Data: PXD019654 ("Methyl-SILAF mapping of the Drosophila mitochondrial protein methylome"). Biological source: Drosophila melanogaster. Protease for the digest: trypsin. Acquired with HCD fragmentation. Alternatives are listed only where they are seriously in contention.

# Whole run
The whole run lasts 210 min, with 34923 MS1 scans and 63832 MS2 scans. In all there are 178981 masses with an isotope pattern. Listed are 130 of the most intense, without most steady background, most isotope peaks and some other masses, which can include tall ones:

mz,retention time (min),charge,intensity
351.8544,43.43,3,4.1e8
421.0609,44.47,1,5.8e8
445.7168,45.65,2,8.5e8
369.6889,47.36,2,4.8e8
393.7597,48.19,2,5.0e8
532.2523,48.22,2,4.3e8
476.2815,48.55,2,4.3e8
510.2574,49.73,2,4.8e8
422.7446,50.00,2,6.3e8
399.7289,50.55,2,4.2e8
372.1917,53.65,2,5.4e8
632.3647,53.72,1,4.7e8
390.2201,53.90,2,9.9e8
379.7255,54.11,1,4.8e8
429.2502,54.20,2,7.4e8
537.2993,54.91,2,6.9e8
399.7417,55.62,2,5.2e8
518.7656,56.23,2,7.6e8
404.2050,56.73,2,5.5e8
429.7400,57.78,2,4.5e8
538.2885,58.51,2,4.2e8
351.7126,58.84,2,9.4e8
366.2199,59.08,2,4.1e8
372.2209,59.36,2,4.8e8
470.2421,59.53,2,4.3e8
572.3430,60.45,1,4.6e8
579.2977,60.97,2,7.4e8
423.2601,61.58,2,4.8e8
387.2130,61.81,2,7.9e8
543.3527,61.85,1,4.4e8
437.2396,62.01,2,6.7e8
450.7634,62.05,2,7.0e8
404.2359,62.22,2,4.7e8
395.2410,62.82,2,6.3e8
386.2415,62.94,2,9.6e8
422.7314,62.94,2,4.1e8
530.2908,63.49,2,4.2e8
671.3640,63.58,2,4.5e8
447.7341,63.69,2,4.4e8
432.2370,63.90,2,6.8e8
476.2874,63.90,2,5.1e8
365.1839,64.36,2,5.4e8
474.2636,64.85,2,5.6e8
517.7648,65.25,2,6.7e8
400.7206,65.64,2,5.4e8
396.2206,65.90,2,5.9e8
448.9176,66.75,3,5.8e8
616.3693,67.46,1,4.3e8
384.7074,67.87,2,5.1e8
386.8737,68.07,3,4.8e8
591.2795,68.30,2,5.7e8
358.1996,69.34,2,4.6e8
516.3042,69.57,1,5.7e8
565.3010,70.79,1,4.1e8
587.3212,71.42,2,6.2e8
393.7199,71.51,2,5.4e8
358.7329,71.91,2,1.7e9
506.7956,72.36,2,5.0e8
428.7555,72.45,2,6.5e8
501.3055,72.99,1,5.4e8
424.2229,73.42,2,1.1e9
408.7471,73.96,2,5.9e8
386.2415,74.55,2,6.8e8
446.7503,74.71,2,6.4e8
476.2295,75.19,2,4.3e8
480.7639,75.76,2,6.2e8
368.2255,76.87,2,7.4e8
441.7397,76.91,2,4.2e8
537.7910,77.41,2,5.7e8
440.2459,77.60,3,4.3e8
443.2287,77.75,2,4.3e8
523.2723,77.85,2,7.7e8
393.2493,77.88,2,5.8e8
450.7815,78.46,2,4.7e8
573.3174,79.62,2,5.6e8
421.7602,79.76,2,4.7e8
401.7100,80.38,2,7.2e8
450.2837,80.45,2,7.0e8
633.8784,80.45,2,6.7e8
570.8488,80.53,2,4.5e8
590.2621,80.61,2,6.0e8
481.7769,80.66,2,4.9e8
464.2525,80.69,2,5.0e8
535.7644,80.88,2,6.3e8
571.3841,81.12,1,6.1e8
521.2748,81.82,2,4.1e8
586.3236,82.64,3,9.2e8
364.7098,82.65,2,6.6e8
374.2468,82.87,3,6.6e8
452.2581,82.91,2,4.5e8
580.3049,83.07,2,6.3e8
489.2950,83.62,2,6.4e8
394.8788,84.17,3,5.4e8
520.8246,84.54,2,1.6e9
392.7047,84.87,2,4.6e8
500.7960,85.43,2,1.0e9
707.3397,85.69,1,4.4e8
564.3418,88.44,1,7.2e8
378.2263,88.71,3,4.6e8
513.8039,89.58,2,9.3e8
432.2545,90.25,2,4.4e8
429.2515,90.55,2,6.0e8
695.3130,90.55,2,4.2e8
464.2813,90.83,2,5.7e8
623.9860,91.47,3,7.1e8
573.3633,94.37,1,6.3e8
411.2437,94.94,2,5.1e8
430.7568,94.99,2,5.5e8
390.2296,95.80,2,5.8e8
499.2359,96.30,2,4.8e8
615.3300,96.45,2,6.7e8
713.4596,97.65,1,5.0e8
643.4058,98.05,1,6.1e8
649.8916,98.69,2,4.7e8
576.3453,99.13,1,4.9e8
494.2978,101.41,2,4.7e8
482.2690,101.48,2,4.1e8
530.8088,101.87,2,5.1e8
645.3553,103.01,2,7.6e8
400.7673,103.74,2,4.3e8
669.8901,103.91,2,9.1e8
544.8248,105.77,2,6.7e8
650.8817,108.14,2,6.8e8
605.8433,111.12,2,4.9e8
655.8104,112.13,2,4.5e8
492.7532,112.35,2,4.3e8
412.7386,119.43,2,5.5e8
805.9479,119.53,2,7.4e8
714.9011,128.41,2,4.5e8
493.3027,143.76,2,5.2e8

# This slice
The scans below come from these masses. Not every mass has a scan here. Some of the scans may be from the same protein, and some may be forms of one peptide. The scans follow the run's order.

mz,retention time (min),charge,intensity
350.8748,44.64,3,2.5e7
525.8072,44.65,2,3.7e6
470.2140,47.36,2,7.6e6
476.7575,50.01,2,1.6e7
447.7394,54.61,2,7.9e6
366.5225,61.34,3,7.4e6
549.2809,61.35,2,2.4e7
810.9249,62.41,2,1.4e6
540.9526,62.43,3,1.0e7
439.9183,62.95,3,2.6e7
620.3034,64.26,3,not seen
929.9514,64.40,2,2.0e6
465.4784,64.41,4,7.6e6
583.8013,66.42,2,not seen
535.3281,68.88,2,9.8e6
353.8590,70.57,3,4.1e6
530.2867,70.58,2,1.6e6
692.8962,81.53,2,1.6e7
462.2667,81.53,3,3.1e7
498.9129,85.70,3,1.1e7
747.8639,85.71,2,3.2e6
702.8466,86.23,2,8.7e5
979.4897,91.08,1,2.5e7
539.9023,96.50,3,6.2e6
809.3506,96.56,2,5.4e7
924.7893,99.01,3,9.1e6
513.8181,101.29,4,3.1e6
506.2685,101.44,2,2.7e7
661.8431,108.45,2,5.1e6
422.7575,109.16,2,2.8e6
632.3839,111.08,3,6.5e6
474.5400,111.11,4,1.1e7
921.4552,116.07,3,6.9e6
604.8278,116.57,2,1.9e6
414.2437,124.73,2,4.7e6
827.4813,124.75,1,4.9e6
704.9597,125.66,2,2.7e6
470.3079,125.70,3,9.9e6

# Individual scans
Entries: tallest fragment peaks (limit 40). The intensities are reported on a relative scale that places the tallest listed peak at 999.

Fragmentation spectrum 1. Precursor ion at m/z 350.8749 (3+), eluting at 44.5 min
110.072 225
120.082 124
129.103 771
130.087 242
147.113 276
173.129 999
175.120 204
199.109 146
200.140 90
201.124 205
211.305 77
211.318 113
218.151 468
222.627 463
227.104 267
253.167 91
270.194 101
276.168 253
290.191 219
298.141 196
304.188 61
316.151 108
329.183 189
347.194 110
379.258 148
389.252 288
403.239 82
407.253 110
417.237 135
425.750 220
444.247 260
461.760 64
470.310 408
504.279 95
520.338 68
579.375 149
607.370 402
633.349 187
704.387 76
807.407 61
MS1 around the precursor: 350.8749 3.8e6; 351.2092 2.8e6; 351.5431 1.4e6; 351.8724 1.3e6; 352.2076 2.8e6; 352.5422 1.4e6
Marked peaks: y1 +K (147.113), y2 +A (218.151), y3 +E (347.194), y4 +P (444.247), y4²⁺ (222.627), y7²⁺ +LRH (425.750), b2 +SL (201.124), b4 +LR (470.310), b5 +H (607.370), b5²⁺ (304.188), b7²⁺ +PE (417.237), y1-H2O (129.103), y1-NH3 (130.087), y2-H2O (200.140), y3-H2O (329.183), a2 (173.129), a5 (579.375), internal PE-CO (199.109), internal PE (227.104), internal LR (270.194), internal PEA (298.141), internal LRH (407.253), internal LLRH (520.338), imm H (110.072)
First choice: SLLRHPEAK, 0.99
Source protein: 2-oxoglutarate dehydrogenase, mitochondrial (Ogdh1, A8JNU6)

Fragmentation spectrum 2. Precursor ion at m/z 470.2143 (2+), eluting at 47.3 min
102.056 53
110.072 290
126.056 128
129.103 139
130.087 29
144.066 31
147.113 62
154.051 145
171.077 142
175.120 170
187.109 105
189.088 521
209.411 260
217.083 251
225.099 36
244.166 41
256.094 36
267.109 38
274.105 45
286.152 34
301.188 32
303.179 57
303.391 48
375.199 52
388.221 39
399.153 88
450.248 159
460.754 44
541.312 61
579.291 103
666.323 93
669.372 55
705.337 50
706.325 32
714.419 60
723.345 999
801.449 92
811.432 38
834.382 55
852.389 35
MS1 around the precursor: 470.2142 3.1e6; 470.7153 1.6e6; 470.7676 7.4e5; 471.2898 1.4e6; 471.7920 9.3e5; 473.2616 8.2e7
Marked peaks: y1 +R (175.120), y2 +Q (303.179), y3 +F (450.248), y4 +E (579.291), y5 +S (666.323), y6 +G (723.345), y7 +E (852.389), b2 +SE (217.083), b3 +G (274.105), y2-NH3 (286.152), y6-H2O (705.337), y6-NH3 (706.325), y7-H2O (834.382), b3-H2O (256.094), a2 (189.088), imm E (102.056)
First choice: SEGSEFQR, 0.99
Source protein: 2-oxoglutarate dehydrogenase, mitochondrial (Ogdh1, A8JNU6)

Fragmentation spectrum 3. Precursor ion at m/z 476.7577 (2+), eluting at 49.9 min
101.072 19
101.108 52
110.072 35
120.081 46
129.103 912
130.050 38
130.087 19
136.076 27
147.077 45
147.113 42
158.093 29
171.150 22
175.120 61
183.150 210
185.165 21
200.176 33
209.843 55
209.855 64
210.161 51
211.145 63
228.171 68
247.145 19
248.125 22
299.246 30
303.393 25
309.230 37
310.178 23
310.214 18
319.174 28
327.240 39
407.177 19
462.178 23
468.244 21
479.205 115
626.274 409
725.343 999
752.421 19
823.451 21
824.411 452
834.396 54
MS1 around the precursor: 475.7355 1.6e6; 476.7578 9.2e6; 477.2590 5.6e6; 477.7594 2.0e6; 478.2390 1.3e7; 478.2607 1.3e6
Marked peaks: y1 +R (175.120), y3 +SG (319.174), y4 +C(cam) (479.205), y5 +F (626.274), y6 +V (725.343), y7 +V (824.411), b2 +KV (228.171), b3 +V (327.240), y1-NH3 (158.093), y4-NH3 (462.178), b2-H2O (210.161), b2-NH3 (211.145), b3-H2O (309.230), b3-NH3 (310.214), a1 (101.108), a2 (200.176), a3 (299.246), precursor-NH3²⁺ (468.244), internal VF (247.145), internal VFC(cam) (407.177), imm F (120.081)
First choice: KVVFC(cam)SGR, 0.99
Source protein: 2-oxoglutarate dehydrogenase, mitochondrial (Ogdh1, A8JNU6)

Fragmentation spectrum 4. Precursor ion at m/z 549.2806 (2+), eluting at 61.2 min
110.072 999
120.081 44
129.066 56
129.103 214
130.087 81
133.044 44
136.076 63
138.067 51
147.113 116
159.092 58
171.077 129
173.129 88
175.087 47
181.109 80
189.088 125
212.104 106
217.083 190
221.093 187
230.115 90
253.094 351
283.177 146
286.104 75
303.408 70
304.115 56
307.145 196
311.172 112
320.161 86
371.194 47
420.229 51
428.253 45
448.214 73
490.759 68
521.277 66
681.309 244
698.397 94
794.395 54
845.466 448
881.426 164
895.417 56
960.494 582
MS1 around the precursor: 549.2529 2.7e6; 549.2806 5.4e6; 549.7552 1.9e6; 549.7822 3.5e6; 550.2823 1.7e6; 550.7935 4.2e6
Marked peaks: y5 (428.253), y7 +NR (698.397), y8 +F (845.466), y9 +D (960.494), b2 +HD (253.094), b8 (895.417), b8²⁺ (448.214), internal AG (129.066), imm H (110.072), imm F (120.081)
First choice: HDFNRPAGIA, 0.99
Source protein: 2-oxoglutarate dehydrogenase, mitochondrial (Ogdh1, A8JNU6)

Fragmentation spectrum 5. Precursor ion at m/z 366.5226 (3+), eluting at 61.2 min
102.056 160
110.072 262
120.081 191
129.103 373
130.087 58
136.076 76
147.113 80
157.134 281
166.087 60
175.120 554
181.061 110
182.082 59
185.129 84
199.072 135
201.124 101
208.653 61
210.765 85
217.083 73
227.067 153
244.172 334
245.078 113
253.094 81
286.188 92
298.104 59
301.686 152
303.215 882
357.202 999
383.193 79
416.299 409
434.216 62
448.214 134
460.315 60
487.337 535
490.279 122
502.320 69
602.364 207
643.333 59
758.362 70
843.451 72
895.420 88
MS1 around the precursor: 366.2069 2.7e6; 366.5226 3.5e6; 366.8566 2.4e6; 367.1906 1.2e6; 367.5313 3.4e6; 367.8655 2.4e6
Marked peaks: b2 +HD (253.094), b8 (895.420), b8²⁺ (448.214), y2-H2O (185.129), imm H (110.072), imm F (120.081)
First choice: HDFNRPAGIA, 0.25; anything else, 0.75
Source protein: 2-oxoglutarate dehydrogenase, mitochondrial (Ogdh1, A8JNU6), if the peptide is right

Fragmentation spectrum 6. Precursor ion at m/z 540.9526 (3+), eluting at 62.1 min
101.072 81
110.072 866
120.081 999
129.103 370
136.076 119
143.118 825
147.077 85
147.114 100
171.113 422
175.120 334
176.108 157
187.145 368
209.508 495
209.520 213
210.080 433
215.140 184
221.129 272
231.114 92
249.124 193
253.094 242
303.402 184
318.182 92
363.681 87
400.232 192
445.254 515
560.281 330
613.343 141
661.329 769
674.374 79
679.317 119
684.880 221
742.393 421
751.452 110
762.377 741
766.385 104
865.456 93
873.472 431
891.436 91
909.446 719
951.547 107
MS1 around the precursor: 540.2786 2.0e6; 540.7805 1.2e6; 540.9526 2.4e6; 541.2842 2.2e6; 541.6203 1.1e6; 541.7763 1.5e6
Marked peaks: y1 +R (175.120), y4 +PGA (400.232), y7 +AAA (613.343), y11 (951.547), y14²⁺ +FNR (684.880), y15²⁺ +D (742.393), b2 +HD (253.094), imm H (110.072), imm F (120.081)
First choice: HDFNRPAGIAAAPGAR, 0.90
Source protein: 2-oxoglutarate dehydrogenase, mitochondrial (Ogdh1, A8JNU6)

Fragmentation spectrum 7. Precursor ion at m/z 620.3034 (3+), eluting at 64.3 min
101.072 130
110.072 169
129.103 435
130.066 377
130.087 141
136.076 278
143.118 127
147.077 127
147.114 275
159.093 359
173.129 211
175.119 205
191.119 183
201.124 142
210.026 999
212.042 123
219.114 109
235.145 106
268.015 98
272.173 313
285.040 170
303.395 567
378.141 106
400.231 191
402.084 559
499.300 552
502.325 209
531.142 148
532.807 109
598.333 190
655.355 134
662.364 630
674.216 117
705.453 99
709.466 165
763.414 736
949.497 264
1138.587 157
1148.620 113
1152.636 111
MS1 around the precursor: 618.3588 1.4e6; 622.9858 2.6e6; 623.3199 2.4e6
Marked peaks: y1 +R (175.119), y2 +P (272.173), y3 +Q (400.231), y4 +V (499.300), y5 +Y (662.364), y6 +T (763.414), y7 +W (949.497), b3-H2O (378.141), imm Q (101.072), imm H (110.072), imm Y (136.076), imm W (159.093)
First choice: EEHKNQGSWTYVQPR, 0.99
Source protein: 2-oxoglutarate dehydrogenase, mitochondrial (Ogdh1, A8JNU6)

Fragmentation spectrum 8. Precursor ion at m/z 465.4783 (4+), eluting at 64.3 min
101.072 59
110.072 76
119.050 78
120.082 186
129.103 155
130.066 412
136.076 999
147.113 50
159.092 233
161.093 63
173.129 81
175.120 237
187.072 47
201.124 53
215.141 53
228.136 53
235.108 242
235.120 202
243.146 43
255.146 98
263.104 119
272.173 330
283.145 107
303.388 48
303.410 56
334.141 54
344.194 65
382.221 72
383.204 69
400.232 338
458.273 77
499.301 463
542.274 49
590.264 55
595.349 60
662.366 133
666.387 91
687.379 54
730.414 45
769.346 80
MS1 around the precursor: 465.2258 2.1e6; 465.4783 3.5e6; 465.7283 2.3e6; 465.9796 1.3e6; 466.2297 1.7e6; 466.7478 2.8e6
Same neutral mass as scan 7, in a different charge state and at about the same time. Recurring here: that scan's y1, y2, y3, y4 and y5.
Marked peaks: y1 +R (175.120), y2 +P (272.173), y3 +Q (400.232), y4 +V (499.301), y5 +Y (662.366), y2-NH3 (255.146), y3-H2O (382.221), y3-NH3 (383.204), b10-H2O²⁺ (590.264), internal VQ (228.136), internal KN (243.146), imm Q (101.072), imm H (110.072), imm Y (136.076), imm W (159.092)
First choice: EEHKNQGSWTYVQPR, 0.90
Source protein: 2-oxoglutarate dehydrogenase, mitochondrial (Ogdh1, A8JNU6)

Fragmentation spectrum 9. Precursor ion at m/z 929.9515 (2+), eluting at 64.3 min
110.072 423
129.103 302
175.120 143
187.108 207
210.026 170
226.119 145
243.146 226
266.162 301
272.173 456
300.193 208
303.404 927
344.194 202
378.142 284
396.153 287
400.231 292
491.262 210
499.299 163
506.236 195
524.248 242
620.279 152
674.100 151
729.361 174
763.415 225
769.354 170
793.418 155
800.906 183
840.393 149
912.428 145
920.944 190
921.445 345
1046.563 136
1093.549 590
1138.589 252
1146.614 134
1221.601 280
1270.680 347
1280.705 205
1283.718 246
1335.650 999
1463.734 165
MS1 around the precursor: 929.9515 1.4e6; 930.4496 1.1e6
The same neutral mass as scan 7, at another charge and at about the same time. Recurring here: scan 7's y1, y2, y3, y4 and y6.
Marked peaks: y1 +R (175.120), y2 +P (272.173), y3 +Q (400.231), y4 +V (499.299), y6 +TY (763.415), y9 +GSW (1093.549), y10 +Q (1221.601), y11 +N (1335.650), y12 +K (1463.734), y13²⁺ +H (800.906), b3 +EEH (396.153), b4 +K (524.248), b3-H2O (378.142), b4-H2O (506.236), b5-H2O (620.279), precursor-H2O²⁺ (920.944), precursor-NH3²⁺ (921.445), internal QP (226.119), internal KN (243.146), internal HK (266.162), imm H (110.072)
First choice: EEHKNQGSWTYVQPR, 0.99
Source protein: 2-oxoglutarate dehydrogenase, mitochondrial (Ogdh1, A8JNU6)

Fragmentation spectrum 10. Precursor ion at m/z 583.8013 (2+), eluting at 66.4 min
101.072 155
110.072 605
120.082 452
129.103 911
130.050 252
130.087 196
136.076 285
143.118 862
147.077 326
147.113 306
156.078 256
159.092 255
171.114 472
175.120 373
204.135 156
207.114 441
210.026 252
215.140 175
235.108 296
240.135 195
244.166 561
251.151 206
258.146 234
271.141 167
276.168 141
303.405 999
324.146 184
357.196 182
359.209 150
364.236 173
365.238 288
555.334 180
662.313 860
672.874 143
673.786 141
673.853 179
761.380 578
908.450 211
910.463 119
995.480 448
Marked peaks: none
First choice: no confident match

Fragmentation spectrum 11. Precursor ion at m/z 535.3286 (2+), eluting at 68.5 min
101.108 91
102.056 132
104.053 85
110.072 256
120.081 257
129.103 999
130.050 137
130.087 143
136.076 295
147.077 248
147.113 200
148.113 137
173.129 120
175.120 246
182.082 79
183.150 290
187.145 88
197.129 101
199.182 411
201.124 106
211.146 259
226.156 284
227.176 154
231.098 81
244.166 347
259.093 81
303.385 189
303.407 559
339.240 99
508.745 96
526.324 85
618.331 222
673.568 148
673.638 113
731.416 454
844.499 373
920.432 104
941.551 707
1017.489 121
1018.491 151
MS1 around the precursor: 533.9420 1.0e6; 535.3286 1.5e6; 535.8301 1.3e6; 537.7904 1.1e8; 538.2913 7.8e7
Marked peaks: y1 +K (147.113), y2 +P (244.166), y5 +LC(cam)T (618.331), y6 +I (731.416), y7 +L (844.499), y8 +P (941.551), b2 +KP (226.156), b3 +L (339.240), y1-H2O (129.103), y1-NH3 (130.087), a1 (101.108), precursor-H2O²⁺ (526.324)
First choice: KPLILC(cam)TPK, 0.99
Source protein: 2-oxoglutarate dehydrogenase, mitochondrial (Ogdh1, A8JNU6)

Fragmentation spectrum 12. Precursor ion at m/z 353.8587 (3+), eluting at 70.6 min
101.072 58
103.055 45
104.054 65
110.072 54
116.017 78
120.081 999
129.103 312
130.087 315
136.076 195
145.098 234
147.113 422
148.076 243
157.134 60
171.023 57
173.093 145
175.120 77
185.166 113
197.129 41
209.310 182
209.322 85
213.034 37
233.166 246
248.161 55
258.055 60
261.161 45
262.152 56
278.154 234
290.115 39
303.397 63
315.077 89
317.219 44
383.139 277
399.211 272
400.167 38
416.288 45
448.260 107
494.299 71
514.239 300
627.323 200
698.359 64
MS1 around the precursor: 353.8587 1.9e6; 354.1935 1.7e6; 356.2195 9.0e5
Marked peaks: y1 +R (175.120), y2 +S (262.152), y3 +H (399.211), y4 +N(deam) (514.239), y5 +L (627.323), y6 +A (698.359), b2 +FL (261.161), a2 (233.166), imm H (110.072), imm F (120.081)
First choice: FLTALN(deam)HSR, 0.99
Source protein: 2-oxoglutarate dehydrogenase, mitochondrial (Ogdh1, A8JNU6)

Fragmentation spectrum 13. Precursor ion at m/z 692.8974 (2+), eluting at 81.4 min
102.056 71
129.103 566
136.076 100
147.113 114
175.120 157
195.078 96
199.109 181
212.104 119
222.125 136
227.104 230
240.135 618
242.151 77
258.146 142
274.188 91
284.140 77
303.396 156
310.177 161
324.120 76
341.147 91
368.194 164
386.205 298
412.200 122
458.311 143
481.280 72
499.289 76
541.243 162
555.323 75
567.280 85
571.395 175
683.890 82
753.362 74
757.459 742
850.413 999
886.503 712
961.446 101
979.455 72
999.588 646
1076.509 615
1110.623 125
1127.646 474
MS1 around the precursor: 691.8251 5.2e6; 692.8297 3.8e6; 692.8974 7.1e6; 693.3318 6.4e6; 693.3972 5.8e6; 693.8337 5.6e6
Marked peaks: y1 +R (175.120), y2 +V (274.188), y4 +AI (458.311), y5 +I (571.395), y7 +GE (757.459), y8 +E (886.503), y9 +L (999.588), y10 +Q (1127.646), b2 +EK (258.146), b3 +Q (386.205), b4 +L (499.289), y10-NH3 (1110.623), y10-H2O²⁺ (555.323), b2-H2O (240.135), b3-H2O (368.194), b4-H2O (481.280), a1 (102.056), precursor-H2O²⁺ (683.890), internal QL (242.151)
First choice: EKQLEGEIAIVR, 0.99
Source protein: 2-oxoglutarate dehydrogenase, mitochondrial (Ogdh1, A8JNU6)

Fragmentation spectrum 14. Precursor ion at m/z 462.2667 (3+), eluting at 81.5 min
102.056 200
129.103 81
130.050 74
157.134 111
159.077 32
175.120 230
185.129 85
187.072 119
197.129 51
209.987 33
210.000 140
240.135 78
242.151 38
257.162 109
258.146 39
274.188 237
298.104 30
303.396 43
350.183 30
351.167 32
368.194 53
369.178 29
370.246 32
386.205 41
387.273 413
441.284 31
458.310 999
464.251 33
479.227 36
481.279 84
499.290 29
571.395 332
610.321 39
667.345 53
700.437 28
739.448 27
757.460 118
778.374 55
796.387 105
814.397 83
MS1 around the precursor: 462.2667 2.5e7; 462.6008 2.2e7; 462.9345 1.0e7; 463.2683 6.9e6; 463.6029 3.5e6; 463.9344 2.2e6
Same neutral mass as scan 13, in a different charge state and at about the same time. The peaks in common include scan 13's b2, b3, b4, y1, y2, y4, y5 and y7.
Marked peaks: y1 +R (175.120), y2 +V (274.188), y3 +I (387.273), y4 +A (458.310), y5 +I (571.395), y6 +E (700.437), y7 +G (757.460), b2 +EK (258.146), b3 +Q (386.205), b4 +L (499.290), b7 +EGE (814.397), y2-NH3 (257.162), y3-NH3 (370.246), y4-NH3 (441.284), y7-H2O (739.448), b2-H2O (240.135), b3-H2O (368.194), b3-NH3 (369.178), b4-H2O (481.279), b5-H2O (610.321), b6-H2O (667.345), b7-H2O (796.387), a1 (102.056), internal IA-CO (157.134), internal EG-CO (159.077), internal IA (185.129), internal EG (187.072), internal QL (242.151)
First choice: EKQLEGEIAIVR, 0.99
Source protein: 2-oxoglutarate dehydrogenase, mitochondrial (Ogdh1, A8JNU6)

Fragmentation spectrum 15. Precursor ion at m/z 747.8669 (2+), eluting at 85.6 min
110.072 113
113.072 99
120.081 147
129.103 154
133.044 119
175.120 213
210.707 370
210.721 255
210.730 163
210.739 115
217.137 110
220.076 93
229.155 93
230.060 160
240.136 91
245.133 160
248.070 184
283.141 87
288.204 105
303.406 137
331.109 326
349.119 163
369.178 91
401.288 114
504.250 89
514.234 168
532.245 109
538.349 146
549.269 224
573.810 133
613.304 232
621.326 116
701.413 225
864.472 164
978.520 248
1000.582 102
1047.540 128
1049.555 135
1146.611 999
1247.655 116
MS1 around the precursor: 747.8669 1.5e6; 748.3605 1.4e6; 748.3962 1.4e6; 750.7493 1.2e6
Marked peaks: y1 +R (175.120), y2 +L (288.204), y3 +I (401.288), y4 +H (538.349), y5 +Y (701.413), y6 +Y (864.472), y7 +N (978.520), y8 +A (1049.555), y9 +P (1146.611), y9²⁺ (573.810), y10 +T (1247.655), b2 +C(cam)S (248.070), b3 +T (349.119), b2-H2O (230.060), b3-H2O (331.109), a1 (133.044), a2 (220.076), internal PAN (283.141), imm H (110.072)
First choice: C(cam)STPANYYHILR, 0.99
Source protein: 2-oxoglutarate dehydrogenase, mitochondrial (Ogdh1, A8JNU6)

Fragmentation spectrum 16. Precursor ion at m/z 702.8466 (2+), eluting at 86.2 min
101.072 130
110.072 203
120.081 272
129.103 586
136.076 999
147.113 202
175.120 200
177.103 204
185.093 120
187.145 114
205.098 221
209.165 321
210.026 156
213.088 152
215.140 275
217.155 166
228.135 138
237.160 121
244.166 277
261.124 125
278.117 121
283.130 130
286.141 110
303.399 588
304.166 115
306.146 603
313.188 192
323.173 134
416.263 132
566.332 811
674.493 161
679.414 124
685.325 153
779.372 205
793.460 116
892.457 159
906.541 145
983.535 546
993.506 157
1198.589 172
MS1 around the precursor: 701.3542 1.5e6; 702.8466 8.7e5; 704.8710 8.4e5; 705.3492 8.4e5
Marked peaks: y1 +K (147.113), y8 (779.372), y9 +L (892.457), y10 +T (993.506), b2 +DP (213.088), y1-H2O (129.103), a2 (185.093), imm Q (101.072), imm F (120.081)
First choice: DPAQTLGGDFNAAK, 0.90
Source protein: 2-oxoglutarate dehydrogenase, mitochondrial (Ogdh1, A8JNU6)

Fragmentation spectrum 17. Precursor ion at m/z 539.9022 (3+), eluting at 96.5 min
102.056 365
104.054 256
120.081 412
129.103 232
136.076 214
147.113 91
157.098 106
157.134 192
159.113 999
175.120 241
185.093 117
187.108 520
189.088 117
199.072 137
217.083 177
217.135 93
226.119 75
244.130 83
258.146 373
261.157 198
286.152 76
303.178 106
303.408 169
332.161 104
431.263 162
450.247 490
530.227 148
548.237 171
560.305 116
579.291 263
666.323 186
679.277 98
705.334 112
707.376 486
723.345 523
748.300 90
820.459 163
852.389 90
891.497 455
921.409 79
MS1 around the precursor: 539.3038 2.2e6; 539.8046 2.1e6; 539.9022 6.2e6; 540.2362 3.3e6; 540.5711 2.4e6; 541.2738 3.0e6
Relative to scan 2, the neutral mass is about 678.27 Da heavier. Shared peaks include scan 2's y1, y2, y3, y4, y5, y6 and y7.
Marked peaks: y1 +R (175.120), y2 +Q (303.178), y3 +F (450.247), y4 +E (579.291), y5 +S (666.323), y6 +G (723.345), y7 +E (852.389), b2 +SP (185.093), b3 +F (332.161), b5 +SE (548.237), b6 +M (679.277), y2-NH3 (286.152), y6-H2O (705.334), y8-H2O (921.409), b5-H2O (530.227), b7-H2O (748.300), a2 (157.098), internal SE-CO (189.088), internal SE-H2O (199.072), internal SE (217.083), imm E (102.056), imm M (104.054), imm F (120.081)
First choice: SPFSEMSEGSEFQR, 0.99
Source protein: 2-oxoglutarate dehydrogenase, mitochondrial (Ogdh1, A8JNU6)

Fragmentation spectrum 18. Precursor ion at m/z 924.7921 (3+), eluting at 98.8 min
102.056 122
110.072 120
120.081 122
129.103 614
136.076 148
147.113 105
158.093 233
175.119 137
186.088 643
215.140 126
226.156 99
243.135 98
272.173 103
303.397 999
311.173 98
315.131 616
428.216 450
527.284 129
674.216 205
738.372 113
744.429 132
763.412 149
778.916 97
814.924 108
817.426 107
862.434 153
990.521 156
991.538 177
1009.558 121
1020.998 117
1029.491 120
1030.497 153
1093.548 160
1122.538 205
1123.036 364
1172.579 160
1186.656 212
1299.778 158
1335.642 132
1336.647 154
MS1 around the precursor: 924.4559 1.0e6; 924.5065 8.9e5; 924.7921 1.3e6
Marked peaks: y1 +R (175.119), y2 +P (272.173), y6 (763.412), y9 +GSW (1093.548), y11 +NQ (1335.642), y17²⁺ (1029.491), y18²⁺ +W (1122.538), b2 +NA (186.088), b3 +E (315.131), b4 +L (428.216), b5 +V (527.284), a2 (158.093), internal EL-CO (215.140), internal EL (243.135), imm E (102.056), imm H (110.072), imm Y (136.076), y18²⁺+i (1123.036), y11+i (1336.647)
First choice: NAELVWAQEEHKNQGSWTYVQPR isolated at M+2, 0.90
Source protein: 2-oxoglutarate dehydrogenase, mitochondrial (Ogdh1, A8JNU6)

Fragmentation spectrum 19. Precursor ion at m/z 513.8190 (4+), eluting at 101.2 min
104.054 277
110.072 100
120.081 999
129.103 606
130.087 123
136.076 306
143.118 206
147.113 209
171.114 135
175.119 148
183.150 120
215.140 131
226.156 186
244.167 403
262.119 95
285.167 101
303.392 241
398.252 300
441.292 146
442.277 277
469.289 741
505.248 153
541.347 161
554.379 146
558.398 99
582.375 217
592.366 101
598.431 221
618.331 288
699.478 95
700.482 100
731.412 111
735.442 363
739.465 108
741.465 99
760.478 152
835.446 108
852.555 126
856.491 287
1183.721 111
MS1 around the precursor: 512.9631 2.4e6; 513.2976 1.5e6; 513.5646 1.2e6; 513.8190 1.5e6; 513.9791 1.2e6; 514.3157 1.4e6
Marked peaks: y1 +K (147.113), y2 +P (244.167), y4 +C(cam)T (505.248), y5 +L (618.331), y6 +I (731.412), y12²⁺ (735.442), b2 +RQ (285.167), b3 +I (398.252), b4 +A (469.289), b5 +L (582.375), y1-H2O (129.103), y1-NH3 (130.087), y2-H2O (226.156), a4 (441.292), a5 (554.379), internal PFRKPL (739.465), imm F (120.081)
First choice: RQIALPFRKPLILC(cam)TPK isolated at M+1, 0.99
Source protein: 2-oxoglutarate dehydrogenase, mitochondrial (Ogdh1, A8JNU6)

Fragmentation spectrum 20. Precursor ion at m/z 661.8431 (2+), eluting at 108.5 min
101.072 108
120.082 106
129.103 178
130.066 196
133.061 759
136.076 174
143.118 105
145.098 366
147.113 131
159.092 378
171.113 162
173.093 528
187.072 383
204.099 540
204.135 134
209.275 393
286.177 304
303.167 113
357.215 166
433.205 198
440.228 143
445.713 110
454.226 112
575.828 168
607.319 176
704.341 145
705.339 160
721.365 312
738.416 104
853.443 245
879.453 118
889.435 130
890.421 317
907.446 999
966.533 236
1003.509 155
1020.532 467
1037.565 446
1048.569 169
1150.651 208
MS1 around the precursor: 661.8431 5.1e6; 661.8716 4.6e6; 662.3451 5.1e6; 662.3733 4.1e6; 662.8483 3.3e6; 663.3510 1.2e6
Marked peaks: y1 +N (133.061), y2 +A (204.099), y3 +V (303.167), b5 (607.319), b6 +N (721.365), b7 +W (907.446), b7²⁺ (454.226), b8 +I (1020.532), y2-NH3 (187.072), b6-NH3 (704.341), b7-H2O (889.435), b7-NH3 (890.421), b7-NH3²⁺ (445.713), b8-NH3 (1003.509), a1 (101.072), a7 (879.453), internal VA-CO (143.118), internal VA (171.113), imm W (159.092)
First choice: QLHDINWIVAN, 0.90
Source protein: 2-oxoglutarate dehydrogenase, mitochondrial (Ogdh1, A8JNU6)

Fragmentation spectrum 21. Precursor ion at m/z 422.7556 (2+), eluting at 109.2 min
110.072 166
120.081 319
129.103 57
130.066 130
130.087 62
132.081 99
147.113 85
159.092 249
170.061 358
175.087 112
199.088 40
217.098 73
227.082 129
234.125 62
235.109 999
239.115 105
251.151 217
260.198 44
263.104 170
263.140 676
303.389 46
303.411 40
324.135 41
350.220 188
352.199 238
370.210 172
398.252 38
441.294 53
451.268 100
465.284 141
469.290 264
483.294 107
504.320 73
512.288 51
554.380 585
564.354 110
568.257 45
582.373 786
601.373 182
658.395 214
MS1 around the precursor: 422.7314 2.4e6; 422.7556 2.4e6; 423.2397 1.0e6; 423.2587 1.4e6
Marked peaks: y2 +PF (263.140), b3 +RQI (398.252), b4 +A (469.290), b5 +L (582.373), b5-H2O (564.354), a4 (441.294), a5 (554.380), imm F (120.081)
First choice: RQIALPF, 0.80; anything else, 0.20
Source protein: 2-oxoglutarate dehydrogenase, mitochondrial (Ogdh1, A8JNU6), if the peptide is right

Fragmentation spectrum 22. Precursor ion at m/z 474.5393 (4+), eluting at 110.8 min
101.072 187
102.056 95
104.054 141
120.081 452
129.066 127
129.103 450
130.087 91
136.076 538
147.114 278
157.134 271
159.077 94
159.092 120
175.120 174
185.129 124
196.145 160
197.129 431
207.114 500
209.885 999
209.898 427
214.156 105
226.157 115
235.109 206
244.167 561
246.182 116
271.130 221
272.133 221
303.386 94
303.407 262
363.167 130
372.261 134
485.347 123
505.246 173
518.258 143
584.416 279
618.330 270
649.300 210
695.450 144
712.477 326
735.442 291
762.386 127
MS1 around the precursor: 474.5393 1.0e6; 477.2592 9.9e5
Against scan 11, this peptide measures about 825.49 Da heavier. Shared peaks include that scan's y1, y2 and y5.
Marked peaks: y1 +K (147.114), y2 +P (244.167), y4 +C(cam)T (505.246), y5 +L (618.330), y12²⁺ (735.442), y1-H2O (129.103), y1-NH3 (130.087), y2-H2O (226.157), a1 (101.072), a2 (214.156), imm F (120.081)
First choice: QIALPFRKPLILC(cam)TPK, 0.90
Source protein: 2-oxoglutarate dehydrogenase, mitochondrial (Ogdh1, A8JNU6)

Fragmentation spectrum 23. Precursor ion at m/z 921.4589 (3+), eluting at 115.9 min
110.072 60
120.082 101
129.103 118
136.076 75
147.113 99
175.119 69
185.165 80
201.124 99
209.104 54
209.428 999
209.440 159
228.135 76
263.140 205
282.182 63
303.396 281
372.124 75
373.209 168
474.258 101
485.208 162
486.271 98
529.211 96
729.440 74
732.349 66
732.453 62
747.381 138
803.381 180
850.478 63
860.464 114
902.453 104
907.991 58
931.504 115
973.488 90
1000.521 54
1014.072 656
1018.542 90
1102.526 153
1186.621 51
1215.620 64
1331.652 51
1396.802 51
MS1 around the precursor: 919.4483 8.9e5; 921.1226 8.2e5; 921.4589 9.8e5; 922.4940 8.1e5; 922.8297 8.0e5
Marked peaks: none
First choice: unidentified

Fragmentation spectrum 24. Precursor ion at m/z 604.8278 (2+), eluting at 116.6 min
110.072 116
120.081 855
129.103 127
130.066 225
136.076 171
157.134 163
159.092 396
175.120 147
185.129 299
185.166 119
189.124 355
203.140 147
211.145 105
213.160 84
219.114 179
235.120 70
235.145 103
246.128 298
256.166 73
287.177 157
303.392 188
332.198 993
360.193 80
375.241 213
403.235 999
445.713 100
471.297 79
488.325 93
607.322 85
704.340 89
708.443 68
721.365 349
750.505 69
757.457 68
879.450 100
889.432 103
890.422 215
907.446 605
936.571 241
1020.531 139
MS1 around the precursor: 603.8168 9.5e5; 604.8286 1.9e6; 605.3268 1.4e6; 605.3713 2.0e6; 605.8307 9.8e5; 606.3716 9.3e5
Against scan 20, the neutral mass is about 114.03 Da lighter. Shared peaks include that scan's b5, b6, b7 and b8.
Marked peaks: y2 +VA (189.124), b5 (607.322), b6 +N (721.365), b7 +W (907.446), b8 +I (1020.531), b6-NH3 (704.340), b7-H2O (889.432), b7-NH3 (890.422), b7-NH3²⁺ (445.713), a7 (879.450), imm H (110.072), imm W (159.092)
First choice: QLHDINWIVA, 0.85; anything else, 0.15
Source protein: 2-oxoglutarate dehydrogenase, mitochondrial (Ogdh1, A8JNU6)

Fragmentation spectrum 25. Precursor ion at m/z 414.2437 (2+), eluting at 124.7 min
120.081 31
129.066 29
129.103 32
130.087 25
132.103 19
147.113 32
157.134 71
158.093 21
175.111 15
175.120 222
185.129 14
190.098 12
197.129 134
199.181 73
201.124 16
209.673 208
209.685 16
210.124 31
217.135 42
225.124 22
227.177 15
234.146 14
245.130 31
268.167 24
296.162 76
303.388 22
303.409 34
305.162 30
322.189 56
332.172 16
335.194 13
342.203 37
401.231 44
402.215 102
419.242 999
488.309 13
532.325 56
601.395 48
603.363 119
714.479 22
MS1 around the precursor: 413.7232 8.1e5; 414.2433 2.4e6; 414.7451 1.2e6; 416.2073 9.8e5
Marked peaks: y1 +R (175.120), y2 +F (322.189), y3 +P (419.242), y4 +L (532.325), y5 +A (603.363), b2 +(pyro)-QI (225.124), b3 +A (296.162), y1-NH3 (158.093), y2-NH3 (305.162), y3-H2O (401.231), y3-NH3 (402.215), a2 (197.129), a3 (268.167), internal IA-CO (157.134), internal IA (185.129), internal PF-CO (217.135), internal PF (245.130), imm F (120.081)
First choice: (pyro)-QIALPFR, 0.98
Source protein: 2-oxoglutarate dehydrogenase, mitochondrial (Ogdh1, A8JNU6)

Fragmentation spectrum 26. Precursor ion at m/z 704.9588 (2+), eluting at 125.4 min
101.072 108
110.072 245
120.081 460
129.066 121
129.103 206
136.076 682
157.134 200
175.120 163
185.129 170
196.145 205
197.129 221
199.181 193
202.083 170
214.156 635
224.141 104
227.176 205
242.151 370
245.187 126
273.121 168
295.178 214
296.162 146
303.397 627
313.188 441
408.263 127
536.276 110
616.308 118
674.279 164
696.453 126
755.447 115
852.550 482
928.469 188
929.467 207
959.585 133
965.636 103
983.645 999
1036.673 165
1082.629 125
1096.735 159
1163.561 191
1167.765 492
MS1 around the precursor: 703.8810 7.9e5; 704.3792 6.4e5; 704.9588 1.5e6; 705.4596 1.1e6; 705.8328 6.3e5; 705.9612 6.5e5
Marked peaks: y2 +IL (245.187), y8 (983.645), y9 +L (1096.735), y10 +A (1167.765), b2 +QI (242.151), b3 +A (313.188), y2-H2O (227.176), b2-H2O (224.141), b3-H2O (295.178), b3-NH3 (296.162), b4-H2O (408.263), a1 (101.072), a2 (214.156), internal IA-CO (157.134), internal IA (185.129), imm F (120.081)
First choice: QIALPFRKPLIL, 0.90
Source protein: 2-oxoglutarate dehydrogenase, mitochondrial (Ogdh1, A8JNU6)

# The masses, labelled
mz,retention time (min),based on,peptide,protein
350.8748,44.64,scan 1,SLLRHPEAK,Ogdh1
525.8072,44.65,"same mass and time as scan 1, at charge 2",SLLRHPEAK,Ogdh1
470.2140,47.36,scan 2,SEGSEFQR,Ogdh1
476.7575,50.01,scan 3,KVVFC(cam)SGR,Ogdh1
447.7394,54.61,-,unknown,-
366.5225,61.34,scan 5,HDFNRPAGIA (only a guess),"Ogdh1, if the peptide is right"
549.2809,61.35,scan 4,HDFNRPAGIA,Ogdh1
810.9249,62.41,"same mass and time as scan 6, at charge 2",HDFNRPAGIAAAPGAR,Ogdh1
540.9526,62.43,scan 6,HDFNRPAGIAAAPGAR,Ogdh1
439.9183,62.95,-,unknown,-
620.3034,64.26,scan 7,EEHKNQGSWTYVQPR,Ogdh1
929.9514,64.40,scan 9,EEHKNQGSWTYVQPR,Ogdh1
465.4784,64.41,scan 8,EEHKNQGSWTYVQPR,Ogdh1
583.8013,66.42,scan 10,unknown,-
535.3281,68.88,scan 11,KPLILC(cam)TPK,Ogdh1
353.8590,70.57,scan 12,FLTALN(deam)HSR,Ogdh1
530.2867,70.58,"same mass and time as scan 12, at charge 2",FLTALN(deam)HSR,Ogdh1
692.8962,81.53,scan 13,EKQLEGEIAIVR,Ogdh1
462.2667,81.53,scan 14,EKQLEGEIAIVR,Ogdh1
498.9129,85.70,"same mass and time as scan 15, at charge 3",C(cam)STPANYYHILR,Ogdh1
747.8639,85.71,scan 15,C(cam)STPANYYHILR,Ogdh1
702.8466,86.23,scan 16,DPAQTLGGDFNAAK,Ogdh1
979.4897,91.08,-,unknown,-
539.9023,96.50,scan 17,SPFSEMSEGSEFQR,Ogdh1
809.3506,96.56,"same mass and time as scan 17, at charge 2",SPFSEMSEGSEFQR,Ogdh1
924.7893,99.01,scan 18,NAELVWAQEEHKNQGSWTYVQPR isolated at M+2,Ogdh1
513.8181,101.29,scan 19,RQIALPFRKPLILC(cam)TPK isolated at M+1,Ogdh1
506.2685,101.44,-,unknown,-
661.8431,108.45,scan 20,QLHDINWIVAN,Ogdh1
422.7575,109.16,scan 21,RQIALPF (uncertain),"Ogdh1, if the peptide is right"
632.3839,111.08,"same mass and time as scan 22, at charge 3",QIALPFRKPLILC(cam)TPK,Ogdh1
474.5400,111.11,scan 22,QIALPFRKPLILC(cam)TPK,Ogdh1
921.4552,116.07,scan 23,unknown,-
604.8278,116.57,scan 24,QLHDINWIVA,Ogdh1
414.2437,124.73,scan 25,(pyro)-QIALPFR,Ogdh1
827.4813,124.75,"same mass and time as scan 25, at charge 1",(pyro)-QIALPFR,Ogdh1
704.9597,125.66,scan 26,QIALPFRKPLIL,Ogdh1
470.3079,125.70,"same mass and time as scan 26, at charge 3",QIALPFRKPLIL,Ogdh1

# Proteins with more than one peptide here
- Scans 1, 2, 3, 4, 6, 7, 8, 9, 11, 12, 13, 14, 15, 16, 17, 18, 19, 20, 22, 24, 25 and 26: 19 peptides of 2-oxoglutarate dehydrogenase, mitochondrial (Ogdh1, A8JNU6). These scans cover residues 813-875, 892-899, 910-921, 942-973, 1027-1040 and 1049-1064 of its 1105 residues. Scans 5 and 21 may belong here too.